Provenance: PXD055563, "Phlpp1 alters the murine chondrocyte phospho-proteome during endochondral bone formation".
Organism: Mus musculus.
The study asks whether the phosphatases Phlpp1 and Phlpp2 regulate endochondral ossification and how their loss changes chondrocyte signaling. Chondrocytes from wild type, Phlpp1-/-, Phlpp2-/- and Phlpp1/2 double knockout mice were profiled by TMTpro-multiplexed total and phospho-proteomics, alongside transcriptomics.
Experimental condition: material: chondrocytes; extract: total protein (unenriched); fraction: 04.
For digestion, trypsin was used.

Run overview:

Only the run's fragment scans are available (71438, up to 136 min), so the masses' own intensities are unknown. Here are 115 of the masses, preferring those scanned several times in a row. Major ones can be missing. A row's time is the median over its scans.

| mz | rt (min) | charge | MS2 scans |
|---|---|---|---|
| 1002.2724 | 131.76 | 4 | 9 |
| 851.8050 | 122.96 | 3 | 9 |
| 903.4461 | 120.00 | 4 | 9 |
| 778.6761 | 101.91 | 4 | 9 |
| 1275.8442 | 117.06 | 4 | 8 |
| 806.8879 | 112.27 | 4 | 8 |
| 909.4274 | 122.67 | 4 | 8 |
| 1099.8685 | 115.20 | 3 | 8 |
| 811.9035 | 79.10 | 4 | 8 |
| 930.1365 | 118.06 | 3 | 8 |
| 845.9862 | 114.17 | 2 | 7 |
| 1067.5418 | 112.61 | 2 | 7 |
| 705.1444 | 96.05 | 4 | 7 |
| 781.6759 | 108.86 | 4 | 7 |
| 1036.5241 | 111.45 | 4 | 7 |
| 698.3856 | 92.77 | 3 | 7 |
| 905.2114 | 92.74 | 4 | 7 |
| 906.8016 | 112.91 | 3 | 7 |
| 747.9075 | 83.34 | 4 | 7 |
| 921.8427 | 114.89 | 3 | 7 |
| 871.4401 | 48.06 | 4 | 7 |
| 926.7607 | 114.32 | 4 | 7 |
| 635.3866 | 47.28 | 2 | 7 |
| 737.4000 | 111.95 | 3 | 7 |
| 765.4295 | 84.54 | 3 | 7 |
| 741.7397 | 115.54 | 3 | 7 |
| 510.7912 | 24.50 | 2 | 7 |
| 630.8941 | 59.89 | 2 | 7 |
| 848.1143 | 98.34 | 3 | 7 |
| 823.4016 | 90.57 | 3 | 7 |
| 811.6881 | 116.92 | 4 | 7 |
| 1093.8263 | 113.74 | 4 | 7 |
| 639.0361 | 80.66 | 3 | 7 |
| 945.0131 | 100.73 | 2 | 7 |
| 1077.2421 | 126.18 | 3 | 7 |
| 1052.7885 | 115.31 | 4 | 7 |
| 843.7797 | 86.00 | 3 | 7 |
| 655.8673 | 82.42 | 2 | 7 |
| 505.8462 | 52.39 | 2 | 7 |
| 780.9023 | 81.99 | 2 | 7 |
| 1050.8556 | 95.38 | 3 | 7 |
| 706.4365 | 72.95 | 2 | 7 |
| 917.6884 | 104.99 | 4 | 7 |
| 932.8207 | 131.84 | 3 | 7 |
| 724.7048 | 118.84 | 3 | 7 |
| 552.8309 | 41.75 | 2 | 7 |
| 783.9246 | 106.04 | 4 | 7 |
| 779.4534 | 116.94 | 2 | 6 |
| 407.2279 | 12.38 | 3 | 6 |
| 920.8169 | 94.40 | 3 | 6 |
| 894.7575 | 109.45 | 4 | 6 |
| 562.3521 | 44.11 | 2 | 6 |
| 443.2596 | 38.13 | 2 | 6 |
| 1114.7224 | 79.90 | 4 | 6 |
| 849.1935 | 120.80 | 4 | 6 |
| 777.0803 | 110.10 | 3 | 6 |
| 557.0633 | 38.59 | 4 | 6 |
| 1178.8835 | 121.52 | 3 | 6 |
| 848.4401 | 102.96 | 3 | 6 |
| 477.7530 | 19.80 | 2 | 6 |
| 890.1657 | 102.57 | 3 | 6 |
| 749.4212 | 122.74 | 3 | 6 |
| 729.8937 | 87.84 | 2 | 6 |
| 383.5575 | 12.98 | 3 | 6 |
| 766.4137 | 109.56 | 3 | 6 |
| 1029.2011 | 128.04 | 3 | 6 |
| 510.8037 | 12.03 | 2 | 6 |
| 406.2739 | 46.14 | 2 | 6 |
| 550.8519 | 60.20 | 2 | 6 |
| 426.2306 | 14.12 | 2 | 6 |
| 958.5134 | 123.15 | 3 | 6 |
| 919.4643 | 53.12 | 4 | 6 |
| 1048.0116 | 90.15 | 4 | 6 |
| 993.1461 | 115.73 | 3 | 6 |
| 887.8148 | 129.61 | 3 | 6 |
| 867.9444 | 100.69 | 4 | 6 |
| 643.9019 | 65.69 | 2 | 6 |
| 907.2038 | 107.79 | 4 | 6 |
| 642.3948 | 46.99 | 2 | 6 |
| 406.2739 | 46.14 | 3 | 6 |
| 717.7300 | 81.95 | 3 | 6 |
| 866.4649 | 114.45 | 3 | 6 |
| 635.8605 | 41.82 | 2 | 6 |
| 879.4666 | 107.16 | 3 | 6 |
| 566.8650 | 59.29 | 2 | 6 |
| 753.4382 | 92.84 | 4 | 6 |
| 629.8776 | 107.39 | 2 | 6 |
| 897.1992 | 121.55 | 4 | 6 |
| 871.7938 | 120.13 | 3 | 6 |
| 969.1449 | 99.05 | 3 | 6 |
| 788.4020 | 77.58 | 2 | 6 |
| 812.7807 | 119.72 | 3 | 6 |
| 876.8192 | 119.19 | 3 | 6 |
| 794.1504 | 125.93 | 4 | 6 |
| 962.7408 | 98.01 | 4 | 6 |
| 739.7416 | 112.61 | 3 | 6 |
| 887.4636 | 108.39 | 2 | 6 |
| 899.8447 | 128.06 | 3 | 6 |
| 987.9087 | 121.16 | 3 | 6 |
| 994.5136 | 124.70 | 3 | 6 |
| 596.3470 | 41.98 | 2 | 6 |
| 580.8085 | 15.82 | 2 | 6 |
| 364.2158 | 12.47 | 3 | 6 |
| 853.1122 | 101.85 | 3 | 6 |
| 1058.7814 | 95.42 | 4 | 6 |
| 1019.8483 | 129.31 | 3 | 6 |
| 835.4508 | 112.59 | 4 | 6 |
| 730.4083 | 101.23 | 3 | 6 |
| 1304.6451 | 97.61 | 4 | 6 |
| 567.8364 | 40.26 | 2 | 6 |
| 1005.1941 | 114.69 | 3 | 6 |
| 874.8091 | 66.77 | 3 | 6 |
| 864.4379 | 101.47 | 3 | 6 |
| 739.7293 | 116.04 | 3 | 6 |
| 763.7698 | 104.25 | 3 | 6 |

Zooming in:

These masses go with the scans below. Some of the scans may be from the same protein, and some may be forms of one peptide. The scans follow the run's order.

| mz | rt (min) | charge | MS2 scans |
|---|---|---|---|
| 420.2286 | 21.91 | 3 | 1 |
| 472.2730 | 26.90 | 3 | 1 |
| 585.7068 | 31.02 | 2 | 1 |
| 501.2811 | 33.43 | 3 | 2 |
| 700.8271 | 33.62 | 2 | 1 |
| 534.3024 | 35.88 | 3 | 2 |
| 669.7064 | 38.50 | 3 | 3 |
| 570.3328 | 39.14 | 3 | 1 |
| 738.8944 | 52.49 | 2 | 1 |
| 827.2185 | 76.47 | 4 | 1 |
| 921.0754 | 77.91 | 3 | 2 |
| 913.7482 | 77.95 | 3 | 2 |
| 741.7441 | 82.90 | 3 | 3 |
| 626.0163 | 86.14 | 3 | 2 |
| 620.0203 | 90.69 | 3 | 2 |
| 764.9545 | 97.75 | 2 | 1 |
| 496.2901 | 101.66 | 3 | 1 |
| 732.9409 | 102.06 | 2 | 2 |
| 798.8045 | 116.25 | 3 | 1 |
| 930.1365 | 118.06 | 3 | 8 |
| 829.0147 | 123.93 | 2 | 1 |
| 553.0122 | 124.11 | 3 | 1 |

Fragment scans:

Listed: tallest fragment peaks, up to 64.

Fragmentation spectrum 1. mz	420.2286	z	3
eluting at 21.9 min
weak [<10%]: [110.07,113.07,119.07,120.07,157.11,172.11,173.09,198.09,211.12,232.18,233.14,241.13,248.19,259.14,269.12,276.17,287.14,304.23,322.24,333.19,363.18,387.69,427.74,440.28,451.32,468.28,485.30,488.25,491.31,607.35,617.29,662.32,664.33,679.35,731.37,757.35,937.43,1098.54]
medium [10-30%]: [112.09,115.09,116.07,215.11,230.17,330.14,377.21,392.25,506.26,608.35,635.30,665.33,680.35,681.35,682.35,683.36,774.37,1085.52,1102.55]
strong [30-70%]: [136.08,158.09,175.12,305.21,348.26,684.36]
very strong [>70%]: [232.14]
Labelled peaks: y1 = 175.12, y2 = 276.17, y3 = 377.21, y4 = 506.26, y5 = 635.30, b1 = 468.28, y1-H2O = 157.11, y1-NH3 = 158.09, y2-NH3 = 259.14, y4-H2O = 488.25, y5-H2O = 617.29, y6-NH3 = 774.37, y6-NH3(2+) = 387.69, b2-NH3 = 607.35, a1 = 440.28, R-NH3 immonium = 112.09, Y immonium = 136.08, cleaved tag = 305.21
Proposed sequence: [TMTpro]-YREETTR
Assignment confidence: 99%
From: Vacuolar protein sorting-associated protein 11 homolog (Vps11, Q91W86)

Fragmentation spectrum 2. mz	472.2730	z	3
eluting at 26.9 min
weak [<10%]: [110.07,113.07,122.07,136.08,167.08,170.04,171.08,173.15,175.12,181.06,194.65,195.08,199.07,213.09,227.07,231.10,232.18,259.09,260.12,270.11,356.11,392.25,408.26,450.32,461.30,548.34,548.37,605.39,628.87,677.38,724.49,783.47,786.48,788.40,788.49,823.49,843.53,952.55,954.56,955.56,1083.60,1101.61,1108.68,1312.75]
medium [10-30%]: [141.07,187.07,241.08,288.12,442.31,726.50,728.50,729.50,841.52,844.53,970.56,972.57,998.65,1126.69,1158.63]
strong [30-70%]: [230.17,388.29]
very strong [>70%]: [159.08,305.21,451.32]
Labelled peaks: y1 = 451.32, y2(2+) = 442.31, y3 = 998.65, y5(2+) = 628.87, b2 = 159.08, b3 = 288.12, b2-H2O = 141.07, b3-H2O = 270.11, a3 = 260.12, internal EDK[TMTpro] = 677.38, cleaved tag = 305.21
Proposed sequence: TGEEDK[TMTpro]K[TMTpro]
Assignment confidence: 98%
From: Small acidic protein (Smap, Q9R0P4)

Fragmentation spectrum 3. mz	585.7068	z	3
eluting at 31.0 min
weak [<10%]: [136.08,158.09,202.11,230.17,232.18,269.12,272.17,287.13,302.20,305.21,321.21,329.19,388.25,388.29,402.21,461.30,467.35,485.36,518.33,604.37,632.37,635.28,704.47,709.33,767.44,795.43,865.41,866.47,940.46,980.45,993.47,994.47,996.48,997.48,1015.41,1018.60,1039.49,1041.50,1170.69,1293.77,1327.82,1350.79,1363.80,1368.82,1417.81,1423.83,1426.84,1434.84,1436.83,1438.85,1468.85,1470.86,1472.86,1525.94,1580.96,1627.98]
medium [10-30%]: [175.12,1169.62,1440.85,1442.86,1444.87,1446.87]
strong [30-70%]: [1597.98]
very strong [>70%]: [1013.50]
Labelled peaks: y1 = 175.12, y2 = 272.17, y3 = 704.47, y6 = 1018.60, y1-NH3 = 158.09, cleaved tag = 305.21
Proposed sequence: [TMTpro]-K[TMTpro]GQEK[TMTpro]PR
Assignment confidence: 90%
From: Aspartate--tRNA ligase, cytoplasmic (Dars1, Q922B2)

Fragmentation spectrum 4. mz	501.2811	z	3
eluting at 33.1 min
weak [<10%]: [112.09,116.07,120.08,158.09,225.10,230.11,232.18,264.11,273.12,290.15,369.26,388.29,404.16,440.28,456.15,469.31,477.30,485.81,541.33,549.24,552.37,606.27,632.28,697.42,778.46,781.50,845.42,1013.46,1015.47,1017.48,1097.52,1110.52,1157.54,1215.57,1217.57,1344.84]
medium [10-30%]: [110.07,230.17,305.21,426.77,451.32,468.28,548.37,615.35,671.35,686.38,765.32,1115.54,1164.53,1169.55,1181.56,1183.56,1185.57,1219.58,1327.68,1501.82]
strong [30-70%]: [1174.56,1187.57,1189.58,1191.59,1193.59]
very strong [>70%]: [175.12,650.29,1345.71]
Labelled peaks: y1 = 175.12, y2 = 290.15, y4 = 549.24, y5 = 650.29, y6 = 765.32, b1(2+) = 369.26, b2(2+) = 426.77, b3(2+) = 477.30, b4(2+) = 541.33, y1-NH3 = 158.09, y2-NH3 = 273.12, y3-NH3 = 404.16, y5-H2O = 632.28, parent = 1501.82, R-NH3 immonium = 112.09, cleaved tag = 305.21
Proposed sequence: [TMTpro]-K[TMTpro]DTQMDR
Assignment confidence: 99%
From: Acetoacetyl-CoA synthetase (Aacs, Q9D2R0)

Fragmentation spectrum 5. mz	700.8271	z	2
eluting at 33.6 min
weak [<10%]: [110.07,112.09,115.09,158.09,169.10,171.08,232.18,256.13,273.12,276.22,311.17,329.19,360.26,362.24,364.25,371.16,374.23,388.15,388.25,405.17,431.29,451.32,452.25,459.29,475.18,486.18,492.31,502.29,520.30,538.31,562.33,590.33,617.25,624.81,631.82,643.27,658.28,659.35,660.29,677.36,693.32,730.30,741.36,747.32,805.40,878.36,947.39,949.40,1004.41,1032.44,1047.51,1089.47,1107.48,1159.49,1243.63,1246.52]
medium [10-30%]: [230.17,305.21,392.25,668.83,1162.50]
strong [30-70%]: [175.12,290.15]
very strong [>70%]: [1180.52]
Labelled peaks: y1 = 175.12, y2 = 290.15, y3 = 405.17, y6 = 660.29, y7 = 747.32, y8 = 878.36, y9 = 949.40, b1 = 452.25, b4 = 741.36, y1-NH3 = 158.09, y2-NH3 = 273.12, y3-NH3 = 388.15, y4-NH3 = 475.18, y6-NH3 = 643.27, y7-NH3 = 730.30, b2-CH4SO = 459.29, b3-CH4SO = 590.33, b4-CH4SO = 677.36, b8-CH4SO = 1047.51, parent-CH4SO(2+) = 668.83, internal SPA = 256.13, internal PASD = 371.16, internal PASDD = 486.18, R-NH3 immonium = 112.09, cleaved tag = 305.21
Proposed sequence: [TMTpro]-M[Oxidation]AMSPASDDR
Assignment confidence: 99%
From: Glypican-1 (Gpc1, Q9QZF2)

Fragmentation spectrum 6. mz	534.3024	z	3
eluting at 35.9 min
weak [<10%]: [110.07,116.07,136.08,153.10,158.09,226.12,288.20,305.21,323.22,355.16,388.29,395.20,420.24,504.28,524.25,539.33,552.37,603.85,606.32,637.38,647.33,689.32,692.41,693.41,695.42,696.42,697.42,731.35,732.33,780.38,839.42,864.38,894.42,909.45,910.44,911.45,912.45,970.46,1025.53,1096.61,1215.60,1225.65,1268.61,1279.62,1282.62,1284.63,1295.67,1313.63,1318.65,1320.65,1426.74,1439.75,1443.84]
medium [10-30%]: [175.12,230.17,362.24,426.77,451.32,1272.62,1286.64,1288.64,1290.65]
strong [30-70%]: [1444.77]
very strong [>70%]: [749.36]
Labelled peaks: y1 = 175.12, y3 = 395.20, y4 = 524.25, y6 = 749.36, y7 = 864.38, b2(2+) = 426.77, b4(2+) = 539.33, b5(2+) = 603.85, y1-NH3 = 158.09, y6-H2O = 731.35, y6-NH3 = 732.33, internal PQE = 355.16, Y immonium = 136.08, cleaved tag = 305.21
Proposed sequence: [TMTpro]-K[TMTpro]DPQEGYR
Assignment confidence: 99%
From: ATP-dependent RNA helicase DHX8 (Dhx8, A2A4P0)

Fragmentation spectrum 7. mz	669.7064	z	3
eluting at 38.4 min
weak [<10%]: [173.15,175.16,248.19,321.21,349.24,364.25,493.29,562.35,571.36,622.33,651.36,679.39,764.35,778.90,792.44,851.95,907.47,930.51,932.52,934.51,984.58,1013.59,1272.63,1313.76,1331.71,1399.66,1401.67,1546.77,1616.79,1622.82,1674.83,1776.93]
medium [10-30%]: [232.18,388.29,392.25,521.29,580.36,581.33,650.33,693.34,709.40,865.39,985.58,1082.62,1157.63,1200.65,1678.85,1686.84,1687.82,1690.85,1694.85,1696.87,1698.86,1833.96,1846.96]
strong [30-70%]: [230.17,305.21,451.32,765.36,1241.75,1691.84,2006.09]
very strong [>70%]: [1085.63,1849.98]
Labelled peaks: y1 = 451.32, y2 = 580.36, y3 = 709.40, y4(2+) = 571.36, y6(2+) = 679.39, b1 = 392.25, b2 = 521.29, b3 = 650.33, b4 = 765.36, b8(2+) = 778.90, y2-H2O = 562.35, a1 = 364.25, a2 = 493.29, a3 = 622.33, internal TK[TMTpro]EE = 792.44, cleaved tag = 305.21
Proposed sequence: [TMTpro]-SEEN[Deamidated]TK[TMTpro]EEK[TMTpro]
Assignment confidence: 99%
From: Hsc70-interacting protein (St13, Q99L47)

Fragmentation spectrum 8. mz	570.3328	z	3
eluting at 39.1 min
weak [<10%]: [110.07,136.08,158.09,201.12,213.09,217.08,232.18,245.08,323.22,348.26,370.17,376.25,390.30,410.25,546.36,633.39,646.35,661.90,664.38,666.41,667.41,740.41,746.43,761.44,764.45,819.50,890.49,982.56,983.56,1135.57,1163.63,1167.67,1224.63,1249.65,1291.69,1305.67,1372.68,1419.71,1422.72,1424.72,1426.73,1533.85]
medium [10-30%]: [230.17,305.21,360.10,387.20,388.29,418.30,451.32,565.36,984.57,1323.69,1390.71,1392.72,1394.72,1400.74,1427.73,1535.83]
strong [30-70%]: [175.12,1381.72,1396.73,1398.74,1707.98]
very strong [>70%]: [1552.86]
Labelled peaks: y1 = 175.12, y3 = 387.20, y4 = 819.50, y4(2+) = 410.25, y7 = 1163.63, y8 = 1291.69, y8(2+) = 646.35, b1 = 418.30, b2 = 546.36, b3 = 633.39, b4 = 761.44, b5 = 890.49, b6(2+) = 661.90, y1-NH3 = 158.09, y3-NH3 = 370.17, a1 = 390.30, cleaved tag = 305.21
Proposed sequence: [TMTpro]-IQSQEK[TMTpro]PDR
Assignment confidence: 99%
From: Aspartate--tRNA ligase, cytoplasmic (Dars1, Q922B2)

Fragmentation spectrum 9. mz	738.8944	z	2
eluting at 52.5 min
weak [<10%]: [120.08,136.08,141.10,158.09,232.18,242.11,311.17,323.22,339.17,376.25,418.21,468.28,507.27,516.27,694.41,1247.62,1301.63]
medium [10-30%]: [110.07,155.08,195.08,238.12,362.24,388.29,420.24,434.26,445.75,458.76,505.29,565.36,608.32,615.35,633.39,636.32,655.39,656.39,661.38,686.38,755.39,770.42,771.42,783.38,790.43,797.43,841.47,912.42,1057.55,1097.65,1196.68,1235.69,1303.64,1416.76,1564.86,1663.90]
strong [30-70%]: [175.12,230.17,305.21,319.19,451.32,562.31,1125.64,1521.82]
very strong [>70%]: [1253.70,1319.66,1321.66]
Labelled peaks: y1 = 451.32, y3 = 565.36, y4 = 694.41, y5 = 841.47, y7 = 1057.55, b1 = 420.24, b2 = 507.27, b3 = 636.32, b4 = 783.38, b5 = 912.42, a3 = 608.32, a4 = 755.39, F immonium = 120.08, cleaved tag = 305.21
Proposed sequence: [TMTpro]-DSEFEGGK[TMTpro]
Assignment confidence: 99%
From: Nuclear pore complex protein Nup88 (Nup88, Q8CEC0)

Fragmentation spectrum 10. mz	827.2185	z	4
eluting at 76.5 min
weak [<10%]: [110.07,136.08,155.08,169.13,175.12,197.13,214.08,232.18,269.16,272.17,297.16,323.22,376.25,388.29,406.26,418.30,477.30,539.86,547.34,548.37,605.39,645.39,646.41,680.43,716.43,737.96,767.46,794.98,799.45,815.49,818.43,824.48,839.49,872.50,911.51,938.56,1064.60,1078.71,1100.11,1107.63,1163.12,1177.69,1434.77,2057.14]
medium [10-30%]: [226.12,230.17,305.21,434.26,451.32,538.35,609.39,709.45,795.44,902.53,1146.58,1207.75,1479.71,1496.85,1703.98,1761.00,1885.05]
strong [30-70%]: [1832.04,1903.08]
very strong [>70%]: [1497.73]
Labelled peaks: y1 = 451.32, y2 = 538.35, y3 = 609.39, y4 = 680.43, y5 = 767.46, y6 = 824.48, y7 = 911.51, y9 = 1107.63, b1 = 434.26, b2 = 547.34, b3 = 646.41, b4 = 1078.71, b4(2+) = 539.86, b5 = 1207.75, b7(2+) = 709.45, b8(2+) = 737.96, b9(2+) = 794.98, b10 = 1703.98, b11 = 1761.00, b12 = 1832.04, b13 = 1903.08, b15 = 2057.14, b16(2+) = 1064.60, b17(2+) = 1100.11, b11-NH3(2+) = 872.50, b13-H2O = 1885.05, a1 = 406.26, internal PG = 155.08, internal PV-CO = 169.13, internal PV = 197.13, internal APG = 226.12, internal GAAP = 297.16, cleaved tag = 305.21
Proposed sequence: [TMTpro]-ELVK[TMTpro]EPLGNDGAAPGAAPVSGSAASK[TMTpro]
Assignment confidence: 99%
From: Vacuolar protein sorting-associated protein 11 homolog (Vps11, Q91W86)

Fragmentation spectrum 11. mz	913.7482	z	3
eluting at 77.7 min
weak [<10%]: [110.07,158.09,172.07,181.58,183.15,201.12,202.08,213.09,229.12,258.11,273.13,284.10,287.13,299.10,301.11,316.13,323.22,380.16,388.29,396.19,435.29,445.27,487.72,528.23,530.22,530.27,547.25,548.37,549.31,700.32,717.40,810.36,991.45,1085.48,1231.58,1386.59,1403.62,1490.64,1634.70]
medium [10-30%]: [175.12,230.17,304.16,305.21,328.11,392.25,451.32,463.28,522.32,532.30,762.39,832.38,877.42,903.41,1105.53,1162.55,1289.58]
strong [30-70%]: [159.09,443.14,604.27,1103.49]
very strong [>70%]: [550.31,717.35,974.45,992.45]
Labelled peaks: y1 = 175.12, y2 = 304.16, y4 = 547.25, y5 = 604.27, y6 = 717.35, y7 = 832.38, y8 = 903.41, y9 = 974.45, y10 = 1103.49, y11 = 1289.58, y12 = 1403.62, y13 = 1490.64, y15 = 1634.70, b1 = 392.25, b2 = 463.28, b3 = 550.31, b5 = 762.39, b6 = 877.42, b7 = 992.45, b8 = 1105.53, b9 = 1162.55, y1-NH3 = 158.09, y2-NH3 = 287.13, y4-NH3 = 530.22, y6-NH3 = 700.32, y10-H2O = 1085.48, y12-NH3 = 1386.59, b2-H2O = 445.27, b3-H2O = 532.30, b10-H2O = 1231.58, a2 = 435.29, a3 = 522.32, internal GN = 172.07, internal DL-CO = 201.12, internal SN = 202.08, internal PD = 213.09, internal DL = 229.12, internal AAD = 258.11, internal GNE = 301.11, internal WE = 316.13, internal PDD = 328.11, internal PDDD = 443.14, W immonium = 159.09, cleaved tag = 305.21
Proposed sequence: [TMTpro]-SASPDDDLGSSNWEAADLGNEER
Assignment confidence: 99%
From: Small acidic protein (Smap, Q9R0P4)

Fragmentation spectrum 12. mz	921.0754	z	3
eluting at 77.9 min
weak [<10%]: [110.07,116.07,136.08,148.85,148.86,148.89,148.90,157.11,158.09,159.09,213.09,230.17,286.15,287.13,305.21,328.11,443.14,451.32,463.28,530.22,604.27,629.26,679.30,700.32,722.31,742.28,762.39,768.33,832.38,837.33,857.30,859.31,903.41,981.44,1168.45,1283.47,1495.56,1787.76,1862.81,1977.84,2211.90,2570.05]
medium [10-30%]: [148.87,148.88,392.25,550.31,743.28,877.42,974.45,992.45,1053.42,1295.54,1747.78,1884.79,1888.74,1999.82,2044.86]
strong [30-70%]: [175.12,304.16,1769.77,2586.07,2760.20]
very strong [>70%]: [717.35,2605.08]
Compared with scan 11, this peptide measures about 21.98 Da heavier. Shared peaks include that scan's b6, y1, y2, y5, y6, y7, y8 and y9.
Labelled peaks: y1 = 175.12, y2 = 304.16, y5 = 604.27, y6 = 717.35, y7 = 832.38, y8 = 903.41, y9 = 974.45, y16 = 1747.78, y17 = 1884.79, y18 = 1999.82, y20 = 2211.90, b1 = 392.25, b2 = 463.28, b3 = 550.31, b5 = 762.39, b6 = 877.42, b14 = 1787.76, b17 = 2044.86, y1-H2O = 157.11, y1-NH3 = 158.09, y2-H2O = 286.15, y2-NH3 = 287.13, y4-NH3 = 530.22, y6-NH3 = 700.32, b14-H2O = 1769.77, b22-NH3 = 2570.05, internal PD = 213.09, internal PDD = 328.11, W immonium = 159.09, cleaved tag = 305.21
Proposed sequence: [TMTpro]-SASPDDDLGSSNWEAADLGNEER, carrying a sodium ion in place of a proton (+21.982 Da) at an undetermined site
Assignment confidence: 90%
From: Small acidic protein (Smap, Q9R0P4)

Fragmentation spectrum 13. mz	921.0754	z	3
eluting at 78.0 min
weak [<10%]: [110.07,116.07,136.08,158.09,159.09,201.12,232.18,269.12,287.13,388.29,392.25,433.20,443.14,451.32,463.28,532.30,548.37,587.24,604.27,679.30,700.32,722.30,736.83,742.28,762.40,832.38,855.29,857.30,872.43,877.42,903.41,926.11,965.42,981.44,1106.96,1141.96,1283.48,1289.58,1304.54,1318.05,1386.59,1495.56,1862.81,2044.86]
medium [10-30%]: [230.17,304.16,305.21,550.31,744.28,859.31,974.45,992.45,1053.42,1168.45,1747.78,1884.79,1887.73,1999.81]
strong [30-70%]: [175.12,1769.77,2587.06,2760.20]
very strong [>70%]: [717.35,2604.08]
Same precursor as scan 12 and at about the same time. Shared peaks include scan 12's y5, y6, y7, y8, y9, y16, y17 and y18.
Labelled peaks: y1 = 175.12, y2 = 304.16, y3 = 433.20, y5 = 604.27, y6 = 717.35, y7 = 832.38, y8 = 903.41, y9 = 974.45, y11 = 1289.58, y16 = 1747.78, y17 = 1884.79, y18 = 1999.81, b1 = 392.25, b2 = 463.28, b3 = 550.31, b5 = 762.40, b6 = 877.42, b17 = 2044.86, y1-NH3 = 158.09, y2-NH3 = 287.13, y5-NH3 = 587.24, y6-NH3 = 700.32, y12-NH3 = 1386.59, y13-H2O(2+) = 736.83, b3-H2O = 532.30, W immonium = 159.09, cleaved tag = 305.21
Proposed sequence: [TMTpro]-SASPDDDLGSSNWEAADLGNEER with a sodium ion in place of a proton (+21.982 Da); the site is not settled
Assignment confidence: 90%
From: Small acidic protein (Smap, Q9R0P4)

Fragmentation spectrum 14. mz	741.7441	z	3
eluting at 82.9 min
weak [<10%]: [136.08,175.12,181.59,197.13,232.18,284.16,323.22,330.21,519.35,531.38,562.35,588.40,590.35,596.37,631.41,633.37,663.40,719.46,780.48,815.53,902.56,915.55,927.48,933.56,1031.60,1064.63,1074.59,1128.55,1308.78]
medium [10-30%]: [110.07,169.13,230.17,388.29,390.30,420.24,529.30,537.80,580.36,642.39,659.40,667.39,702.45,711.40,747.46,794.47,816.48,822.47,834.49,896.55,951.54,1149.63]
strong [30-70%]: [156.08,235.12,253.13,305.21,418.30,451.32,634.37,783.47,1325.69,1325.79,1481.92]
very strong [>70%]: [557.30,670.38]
Labelled peaks: y1 = 156.08, y2 = 253.13, y6 = 1074.59, y6(2+) = 537.80, b1 = 418.30, b2 = 519.35, b3 = 634.37, b4 = 747.46, b5 = 834.49, b6 = 933.56, b8 = 1149.63, y2-H2O = 235.12, b5-H2O = 816.48, b6-H2O = 915.55, a1 = 390.30, a4 = 719.46, internal PEK[TMTpro] = 659.40, internal PEK[TMTpro]Y = 822.47, H immonium = 110.07, Y immonium = 136.08, cleaved tag = 305.21
Proposed sequence: [TMTpro]-LTDISVTDPEK[TMTpro]YPH
Assignment confidence: 99%
From: U6 snRNA-associated Sm-like protein LSm2 (Lsm2, O35900)

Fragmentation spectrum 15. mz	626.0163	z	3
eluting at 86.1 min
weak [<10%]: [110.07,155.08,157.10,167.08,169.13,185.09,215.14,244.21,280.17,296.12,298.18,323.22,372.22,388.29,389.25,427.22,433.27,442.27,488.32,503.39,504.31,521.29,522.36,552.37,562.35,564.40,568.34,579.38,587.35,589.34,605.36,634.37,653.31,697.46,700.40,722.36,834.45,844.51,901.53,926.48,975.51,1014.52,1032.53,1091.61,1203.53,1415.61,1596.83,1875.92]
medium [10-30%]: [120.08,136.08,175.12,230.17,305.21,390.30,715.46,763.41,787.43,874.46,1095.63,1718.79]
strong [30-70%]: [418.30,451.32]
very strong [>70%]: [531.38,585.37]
Labelled peaks: y1 = 175.12, y3 = 389.25, y4 = 488.32, y5 = 585.37, y6 = 700.40, y7 = 787.43, y8 = 874.46, y9 = 975.51, y10 = 1032.53, b1 = 418.30, b2 = 531.38, b4 = 715.46, b5 = 844.51, b6 = 901.53, y3-NH3 = 372.22, y5-NH3 = 568.34, y10-H2O = 1014.52, b4-H2O = 697.46, a1 = 390.30, a2 = 503.39, internal PS-CO = 157.10, internal PS-H2O = 167.08, internal PS = 185.09, internal TL = 215.14, internal LPS-H2O = 280.17, internal LPS = 298.18, internal LPSE = 427.22, cleaved tag = 305.21
Proposed sequence: [TMTpro]-LLPSEGTSSDPVTLR
Assignment confidence: 99%
From: E3 ubiquitin-protein ligase AMFR (Amfr, Q9R049)

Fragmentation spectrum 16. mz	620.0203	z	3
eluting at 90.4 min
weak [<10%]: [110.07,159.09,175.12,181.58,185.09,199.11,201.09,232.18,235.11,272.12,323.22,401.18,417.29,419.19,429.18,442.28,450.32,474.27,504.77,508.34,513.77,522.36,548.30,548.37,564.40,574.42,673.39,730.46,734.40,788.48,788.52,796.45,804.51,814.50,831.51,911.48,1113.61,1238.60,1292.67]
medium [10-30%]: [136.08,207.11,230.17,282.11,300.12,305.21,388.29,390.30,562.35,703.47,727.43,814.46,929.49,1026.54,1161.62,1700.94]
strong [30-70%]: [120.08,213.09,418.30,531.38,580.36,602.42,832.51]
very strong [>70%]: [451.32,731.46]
Labelled peaks: y1 = 451.32, y2 = 580.36, y3 = 727.43, y4 = 814.46, y5 = 929.49, y6 = 1026.54, y6(2+) = 513.77, b1 = 418.30, b2 = 531.38, b3 = 602.42, b4 = 731.46, b5 = 832.51, y2-H2O = 562.35, y4-H2O = 796.45, y5-H2O = 911.48, y6-H2O(2+) = 504.77, b5-H2O = 814.50, b8-H2O = 1113.61, a1 = 390.30, a3 = 574.42, a4 = 703.47, a5 = 804.51, internal PD-CO = 185.09, internal TP = 199.11, internal AE = 201.09, internal SF-CO = 207.11, internal PD = 213.09, internal SF = 235.11, internal PDS-H2O = 282.11, internal PDS = 300.12, F immonium = 120.08, cleaved tag = 305.21
Proposed sequence: [TMTpro]-ILAETPDSFEK[TMTpro]
Assignment confidence: 99%
From: Nuclear pore complex protein Nup88 (Nup88, Q8CEC0)

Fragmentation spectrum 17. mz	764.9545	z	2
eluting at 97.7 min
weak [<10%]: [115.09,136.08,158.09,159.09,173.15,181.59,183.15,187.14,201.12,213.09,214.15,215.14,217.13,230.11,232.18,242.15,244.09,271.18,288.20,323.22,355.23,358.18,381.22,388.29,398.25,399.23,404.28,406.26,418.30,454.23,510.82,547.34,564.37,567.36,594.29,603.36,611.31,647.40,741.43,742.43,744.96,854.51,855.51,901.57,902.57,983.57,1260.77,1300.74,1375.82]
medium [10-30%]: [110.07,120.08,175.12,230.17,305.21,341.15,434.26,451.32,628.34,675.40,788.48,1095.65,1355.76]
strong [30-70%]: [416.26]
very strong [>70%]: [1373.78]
Labelled peaks: y1 = 175.12, y2 = 288.20, y3 = 416.26, y5 = 628.34, y6 = 741.43, y7 = 854.51, y9 = 1095.65, b1 = 434.26, b2 = 547.34, b3 = 675.40, b4 = 788.48, b5 = 901.57, y1-NH3 = 158.09, y2-NH3 = 271.18, y3-H2O = 398.25, y3-NH3 = 399.23, y5-NH3 = 611.31, a1 = 406.26, a3 = 647.40, internal PDQ = 341.15, internal LQL = 355.23, internal IPDQ = 454.23, cleaved tag = 305.21
Proposed sequence: [TMTpro]-ELQLIPDQLR
Assignment confidence: 99%
From: Nuclear pore complex protein Nup88 (Nup88, Q8CEC0)

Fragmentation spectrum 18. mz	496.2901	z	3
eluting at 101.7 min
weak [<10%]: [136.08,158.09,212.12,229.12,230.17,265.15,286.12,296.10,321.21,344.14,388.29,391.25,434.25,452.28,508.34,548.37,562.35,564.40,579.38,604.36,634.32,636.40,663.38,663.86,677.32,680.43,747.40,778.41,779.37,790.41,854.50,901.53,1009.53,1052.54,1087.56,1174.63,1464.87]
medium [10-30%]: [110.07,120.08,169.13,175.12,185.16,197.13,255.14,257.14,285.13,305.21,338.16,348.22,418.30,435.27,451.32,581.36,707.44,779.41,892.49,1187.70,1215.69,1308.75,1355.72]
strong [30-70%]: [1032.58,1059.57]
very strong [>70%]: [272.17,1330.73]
Labelled peaks: y1 = 175.12, y2 = 272.17, b1 = 418.30, b2 = 581.36, b3 = 680.43, b8 = 1215.69, y1-NH3 = 158.09, y2-NH3 = 255.14, y6-NH3 = 677.32, y7-NH3 = 790.41, y9-NH3 = 1052.54, a8 = 1187.70, Y immonium = 136.08, cleaved tag = 305.21
Proposed sequence: [TMTpro]-IYVISLAEPR plus a sodium ion in place of a proton (+21.982 Da), site not determined
Assignment confidence: 90%
From: Aspartate--tRNA ligase, cytoplasmic (Dars1, Q922B2)

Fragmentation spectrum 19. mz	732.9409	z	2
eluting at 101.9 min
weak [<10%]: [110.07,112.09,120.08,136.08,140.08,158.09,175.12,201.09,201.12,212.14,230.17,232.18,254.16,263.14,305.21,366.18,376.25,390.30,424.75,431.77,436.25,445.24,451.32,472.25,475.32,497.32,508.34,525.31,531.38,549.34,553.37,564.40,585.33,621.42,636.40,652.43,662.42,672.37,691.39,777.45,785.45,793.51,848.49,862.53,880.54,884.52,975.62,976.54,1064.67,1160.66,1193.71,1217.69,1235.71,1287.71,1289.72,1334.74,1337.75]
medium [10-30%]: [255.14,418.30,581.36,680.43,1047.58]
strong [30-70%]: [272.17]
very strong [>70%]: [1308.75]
Relative to scan 18, the neutral mass is about 21.98 Da lighter. Recurring here: scan 18's b1, b2, b3, y1 and y2. Shifted by that mass: scan 18's b8 to 1193.71.
Labelled peaks: y1 = 175.12, y2 = 272.17, y4 = 472.25, y5 = 585.33, y6 = 672.37, y7 = 785.45, y8 = 884.52, y9 = 1047.58, b1 = 418.30, b2 = 581.36, b3 = 680.43, b4 = 793.51, b5 = 880.54, b7 = 1064.67, b8 = 1193.71, y1-NH3 = 158.09, y2-H2O = 254.16, y2-NH3 = 255.14, b3-H2O = 662.42, b5-H2O = 862.53, b6-H2O = 975.62, a1 = 390.30, a2 = 553.37, a3 = 652.43, internal AE = 201.09, internal IS = 201.12, internal YV = 263.14, R-NH3 immonium = 112.09, Y immonium = 136.08, cleaved tag = 305.21
Proposed sequence: [TMTpro]-IYVISLAEPR
Assignment confidence: 99%
From: Aspartate--tRNA ligase, cytoplasmic (Dars1, Q922B2)

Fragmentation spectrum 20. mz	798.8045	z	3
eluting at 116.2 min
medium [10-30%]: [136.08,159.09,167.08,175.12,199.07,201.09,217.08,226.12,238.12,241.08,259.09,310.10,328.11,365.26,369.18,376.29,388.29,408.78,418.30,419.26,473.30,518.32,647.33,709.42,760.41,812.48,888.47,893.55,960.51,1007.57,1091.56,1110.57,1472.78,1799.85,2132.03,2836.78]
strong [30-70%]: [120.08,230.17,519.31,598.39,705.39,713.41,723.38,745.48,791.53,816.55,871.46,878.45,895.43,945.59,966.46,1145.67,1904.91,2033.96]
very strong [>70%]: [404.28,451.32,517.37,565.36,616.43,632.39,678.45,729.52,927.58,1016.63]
Labelled peaks: y1 = 451.32, y2 = 565.36, y3 = 678.45, y4 = 791.53, b1 = 404.28, b2 = 517.37, b3 = 616.43, b4 = 729.52, b5 = 816.55, b6 = 945.59, b7 = 1016.63, b8 = 1145.67, b6-H2O = 927.58, b11-H2O = 1472.78, a1 = 376.29, internal SE-H2O = 199.07, internal EA = 201.09, internal SE = 217.08, internal EE-H2O = 241.08, internal EE = 259.09
Proposed sequence: [TMTpro]-VIVLSEAEEESLILNK[TMTpro]
Assignment confidence: 99%
From: Nuclear pore complex protein Nup88 (Nup88, Q8CEC0)

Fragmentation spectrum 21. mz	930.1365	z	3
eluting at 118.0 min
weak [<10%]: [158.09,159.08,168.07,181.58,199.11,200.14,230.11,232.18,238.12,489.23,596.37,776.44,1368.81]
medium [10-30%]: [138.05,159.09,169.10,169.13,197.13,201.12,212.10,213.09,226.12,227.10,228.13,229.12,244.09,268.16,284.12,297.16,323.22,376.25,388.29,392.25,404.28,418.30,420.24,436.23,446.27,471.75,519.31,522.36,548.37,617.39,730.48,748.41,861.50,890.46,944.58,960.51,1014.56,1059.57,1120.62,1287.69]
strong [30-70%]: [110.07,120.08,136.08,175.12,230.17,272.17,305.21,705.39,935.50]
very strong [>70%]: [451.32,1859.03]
Labelled peaks: no assignments
Proposed sequence: no peptide assigned

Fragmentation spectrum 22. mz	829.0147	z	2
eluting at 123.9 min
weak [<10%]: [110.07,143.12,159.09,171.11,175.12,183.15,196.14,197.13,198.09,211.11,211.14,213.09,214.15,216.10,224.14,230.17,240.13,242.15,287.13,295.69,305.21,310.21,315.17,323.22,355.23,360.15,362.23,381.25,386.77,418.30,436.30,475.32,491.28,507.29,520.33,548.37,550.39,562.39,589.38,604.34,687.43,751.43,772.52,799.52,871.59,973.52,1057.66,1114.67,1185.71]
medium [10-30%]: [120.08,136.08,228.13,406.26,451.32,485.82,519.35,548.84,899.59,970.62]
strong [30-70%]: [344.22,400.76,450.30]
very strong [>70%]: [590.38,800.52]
Labelled peaks: b1 = 406.26, b2 = 519.35, b3 = 590.38, b4 = 687.43, b5 = 800.52, b6 = 899.59, b7 = 970.62, b8 = 1057.66, b9 = 1114.67, b10 = 1185.71, y3-H2O = 355.23, a3 = 562.39, a5 = 772.52, a6 = 871.59, internal ASG-H2O = 198.09, internal ASG = 216.10, internal GAV = 228.13, internal ASGA = 287.13, internal PLV = 310.21, internal VASG = 315.17, internal APLV = 381.25, cleaved tag = 305.21
Proposed sequence: [TMTpro]-TIAPLVASGAVQLI
Assignment confidence: 99%
From: DNA replication complex GINS protein SLD5 (Gins4, Q99LZ3)

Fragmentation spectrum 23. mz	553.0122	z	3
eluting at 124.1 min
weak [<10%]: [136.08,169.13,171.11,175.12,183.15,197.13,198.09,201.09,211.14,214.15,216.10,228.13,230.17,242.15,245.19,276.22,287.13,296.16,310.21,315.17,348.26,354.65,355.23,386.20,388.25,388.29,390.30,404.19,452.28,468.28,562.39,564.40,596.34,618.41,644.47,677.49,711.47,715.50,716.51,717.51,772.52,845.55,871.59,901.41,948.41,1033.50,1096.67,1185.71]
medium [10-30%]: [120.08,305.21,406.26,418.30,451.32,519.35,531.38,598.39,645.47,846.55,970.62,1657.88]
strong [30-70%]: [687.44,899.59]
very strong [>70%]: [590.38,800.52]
The same neutral mass as scan 22, in a different charge state and at about the same time. The peaks in common include scan 22's b1, b2, b3, b4, b5, b6, b7 and b10.
Labelled peaks: y2 = 245.19, b1 = 406.26, b2 = 519.35, b3 = 590.38, b4 = 687.44, b5 = 800.52, b6 = 899.59, b7 = 970.62, b10 = 1185.71, y3-H2O = 355.23, b9-H2O = 1096.67, a3 = 562.39, a5 = 772.52, a6 = 871.59, internal VA = 171.11, internal PL-CO = 183.15, internal ASG-H2O = 198.09, internal PL = 211.14, internal QL-CO = 214.15, internal ASG = 216.10, internal VQ = 228.13, internal QL = 242.15, internal ASGA = 287.13, internal PLV = 310.21, internal VASG = 315.17, cleaved tag = 305.21
Proposed sequence: [TMTpro]-TIAPLVASGAVQLI
Assignment confidence: 99%
From: DNA replication complex GINS protein SLD5 (Gins4, Q99LZ3)

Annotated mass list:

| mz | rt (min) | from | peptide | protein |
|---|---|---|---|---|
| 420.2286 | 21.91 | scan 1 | [TMTpro]-YREETTR | Vps11 |
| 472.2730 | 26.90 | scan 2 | TGEEDK[TMTpro]K[TMTpro] | Smap |
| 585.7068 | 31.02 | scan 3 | [TMTpro]-K[TMTpro]GQEK[TMTpro]PR | Dars1 |
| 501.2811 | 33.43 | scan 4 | [TMTpro]-K[TMTpro]DTQMDR | Aacs |
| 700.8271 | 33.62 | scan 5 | [TMTpro]-M[Oxidation]AMSPASDDR | Gpc1 |
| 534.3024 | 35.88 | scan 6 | [TMTpro]-K[TMTpro]DPQEGYR | Dhx8 |
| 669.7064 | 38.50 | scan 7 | [TMTpro]-SEEN[Deamidated]TK[TMTpro]EEK[TMTpro] | St13 |
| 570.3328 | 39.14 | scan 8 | [TMTpro]-IQSQEK[TMTpro]PDR | Dars1 |
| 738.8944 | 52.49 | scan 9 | [TMTpro]-DSEFEGGK[TMTpro] | Nup88 |
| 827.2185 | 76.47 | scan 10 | [TMTpro]-ELVK[TMTpro]EPLGNDGAAPGAAPVSGSAASK[TMTpro] | Vps11 |
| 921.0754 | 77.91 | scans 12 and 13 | [TMTpro]-SASPDDDLGSSNWEAADLGNEER plus a sodium ion in place of a proton (+21.982 Da), site not determined | Smap |
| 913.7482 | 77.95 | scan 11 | [TMTpro]-SASPDDDLGSSNWEAADLGNEER | Smap |
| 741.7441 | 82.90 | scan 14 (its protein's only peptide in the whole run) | [TMTpro]-LTDISVTDPEK[TMTpro]YPH | Lsm2 (rests on one peptide) |
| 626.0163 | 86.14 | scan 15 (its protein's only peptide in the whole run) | [TMTpro]-LLPSEGTSSDPVTLR | Amfr (rests on one peptide) |
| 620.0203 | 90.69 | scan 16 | [TMTpro]-ILAETPDSFEK[TMTpro] | Nup88 |
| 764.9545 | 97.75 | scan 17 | [TMTpro]-ELQLIPDQLR | Nup88 |
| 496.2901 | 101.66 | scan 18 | [TMTpro]-IYVISLAEPR + a sodium ion in place of a proton (+21.982 Da) (site open) | Dars1 |
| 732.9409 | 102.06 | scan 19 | [TMTpro]-IYVISLAEPR | Dars1 |
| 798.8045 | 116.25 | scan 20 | [TMTpro]-VIVLSEAEEESLILNK[TMTpro] | Nup88 |
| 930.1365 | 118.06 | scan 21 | unlabelled | - |
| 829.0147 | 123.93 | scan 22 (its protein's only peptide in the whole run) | [TMTpro]-TIAPLVASGAVQLI | Gins4 (rests on one peptide) |
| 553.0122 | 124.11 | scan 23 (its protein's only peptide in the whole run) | [TMTpro]-TIAPLVASGAVQLI | Gins4 (rests on one peptide) |

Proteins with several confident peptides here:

- Scans 1 and 10: 2 peptides of Vacuolar protein sorting-associated protein 11 homolog (Vps11, Q91W86). These scans cover residues 16-41 and 796-802 of its 941 residues.
- Scans 2, 11, 12 and 13: 2 peptides of Small acidic protein (Smap, Q9R0P4). These scans cover residues 15-37 and 69-75 of its 181 residues.
- Scans 3, 8, 18 and 19: 3 peptides of Aspartate--tRNA ligase, cytoplasmic (Dars1, Q922B2). These scans cover residues 9-15, 35-43 and 142-151 of its 501 residues.
- Scans 9, 16, 17 and 20: 4 peptides of Nuclear pore complex protein Nup88 (Nup88, Q8CEC0). These scans cover residues 145-152, 213-228, 522-532 and 676-685 of its 753 residues.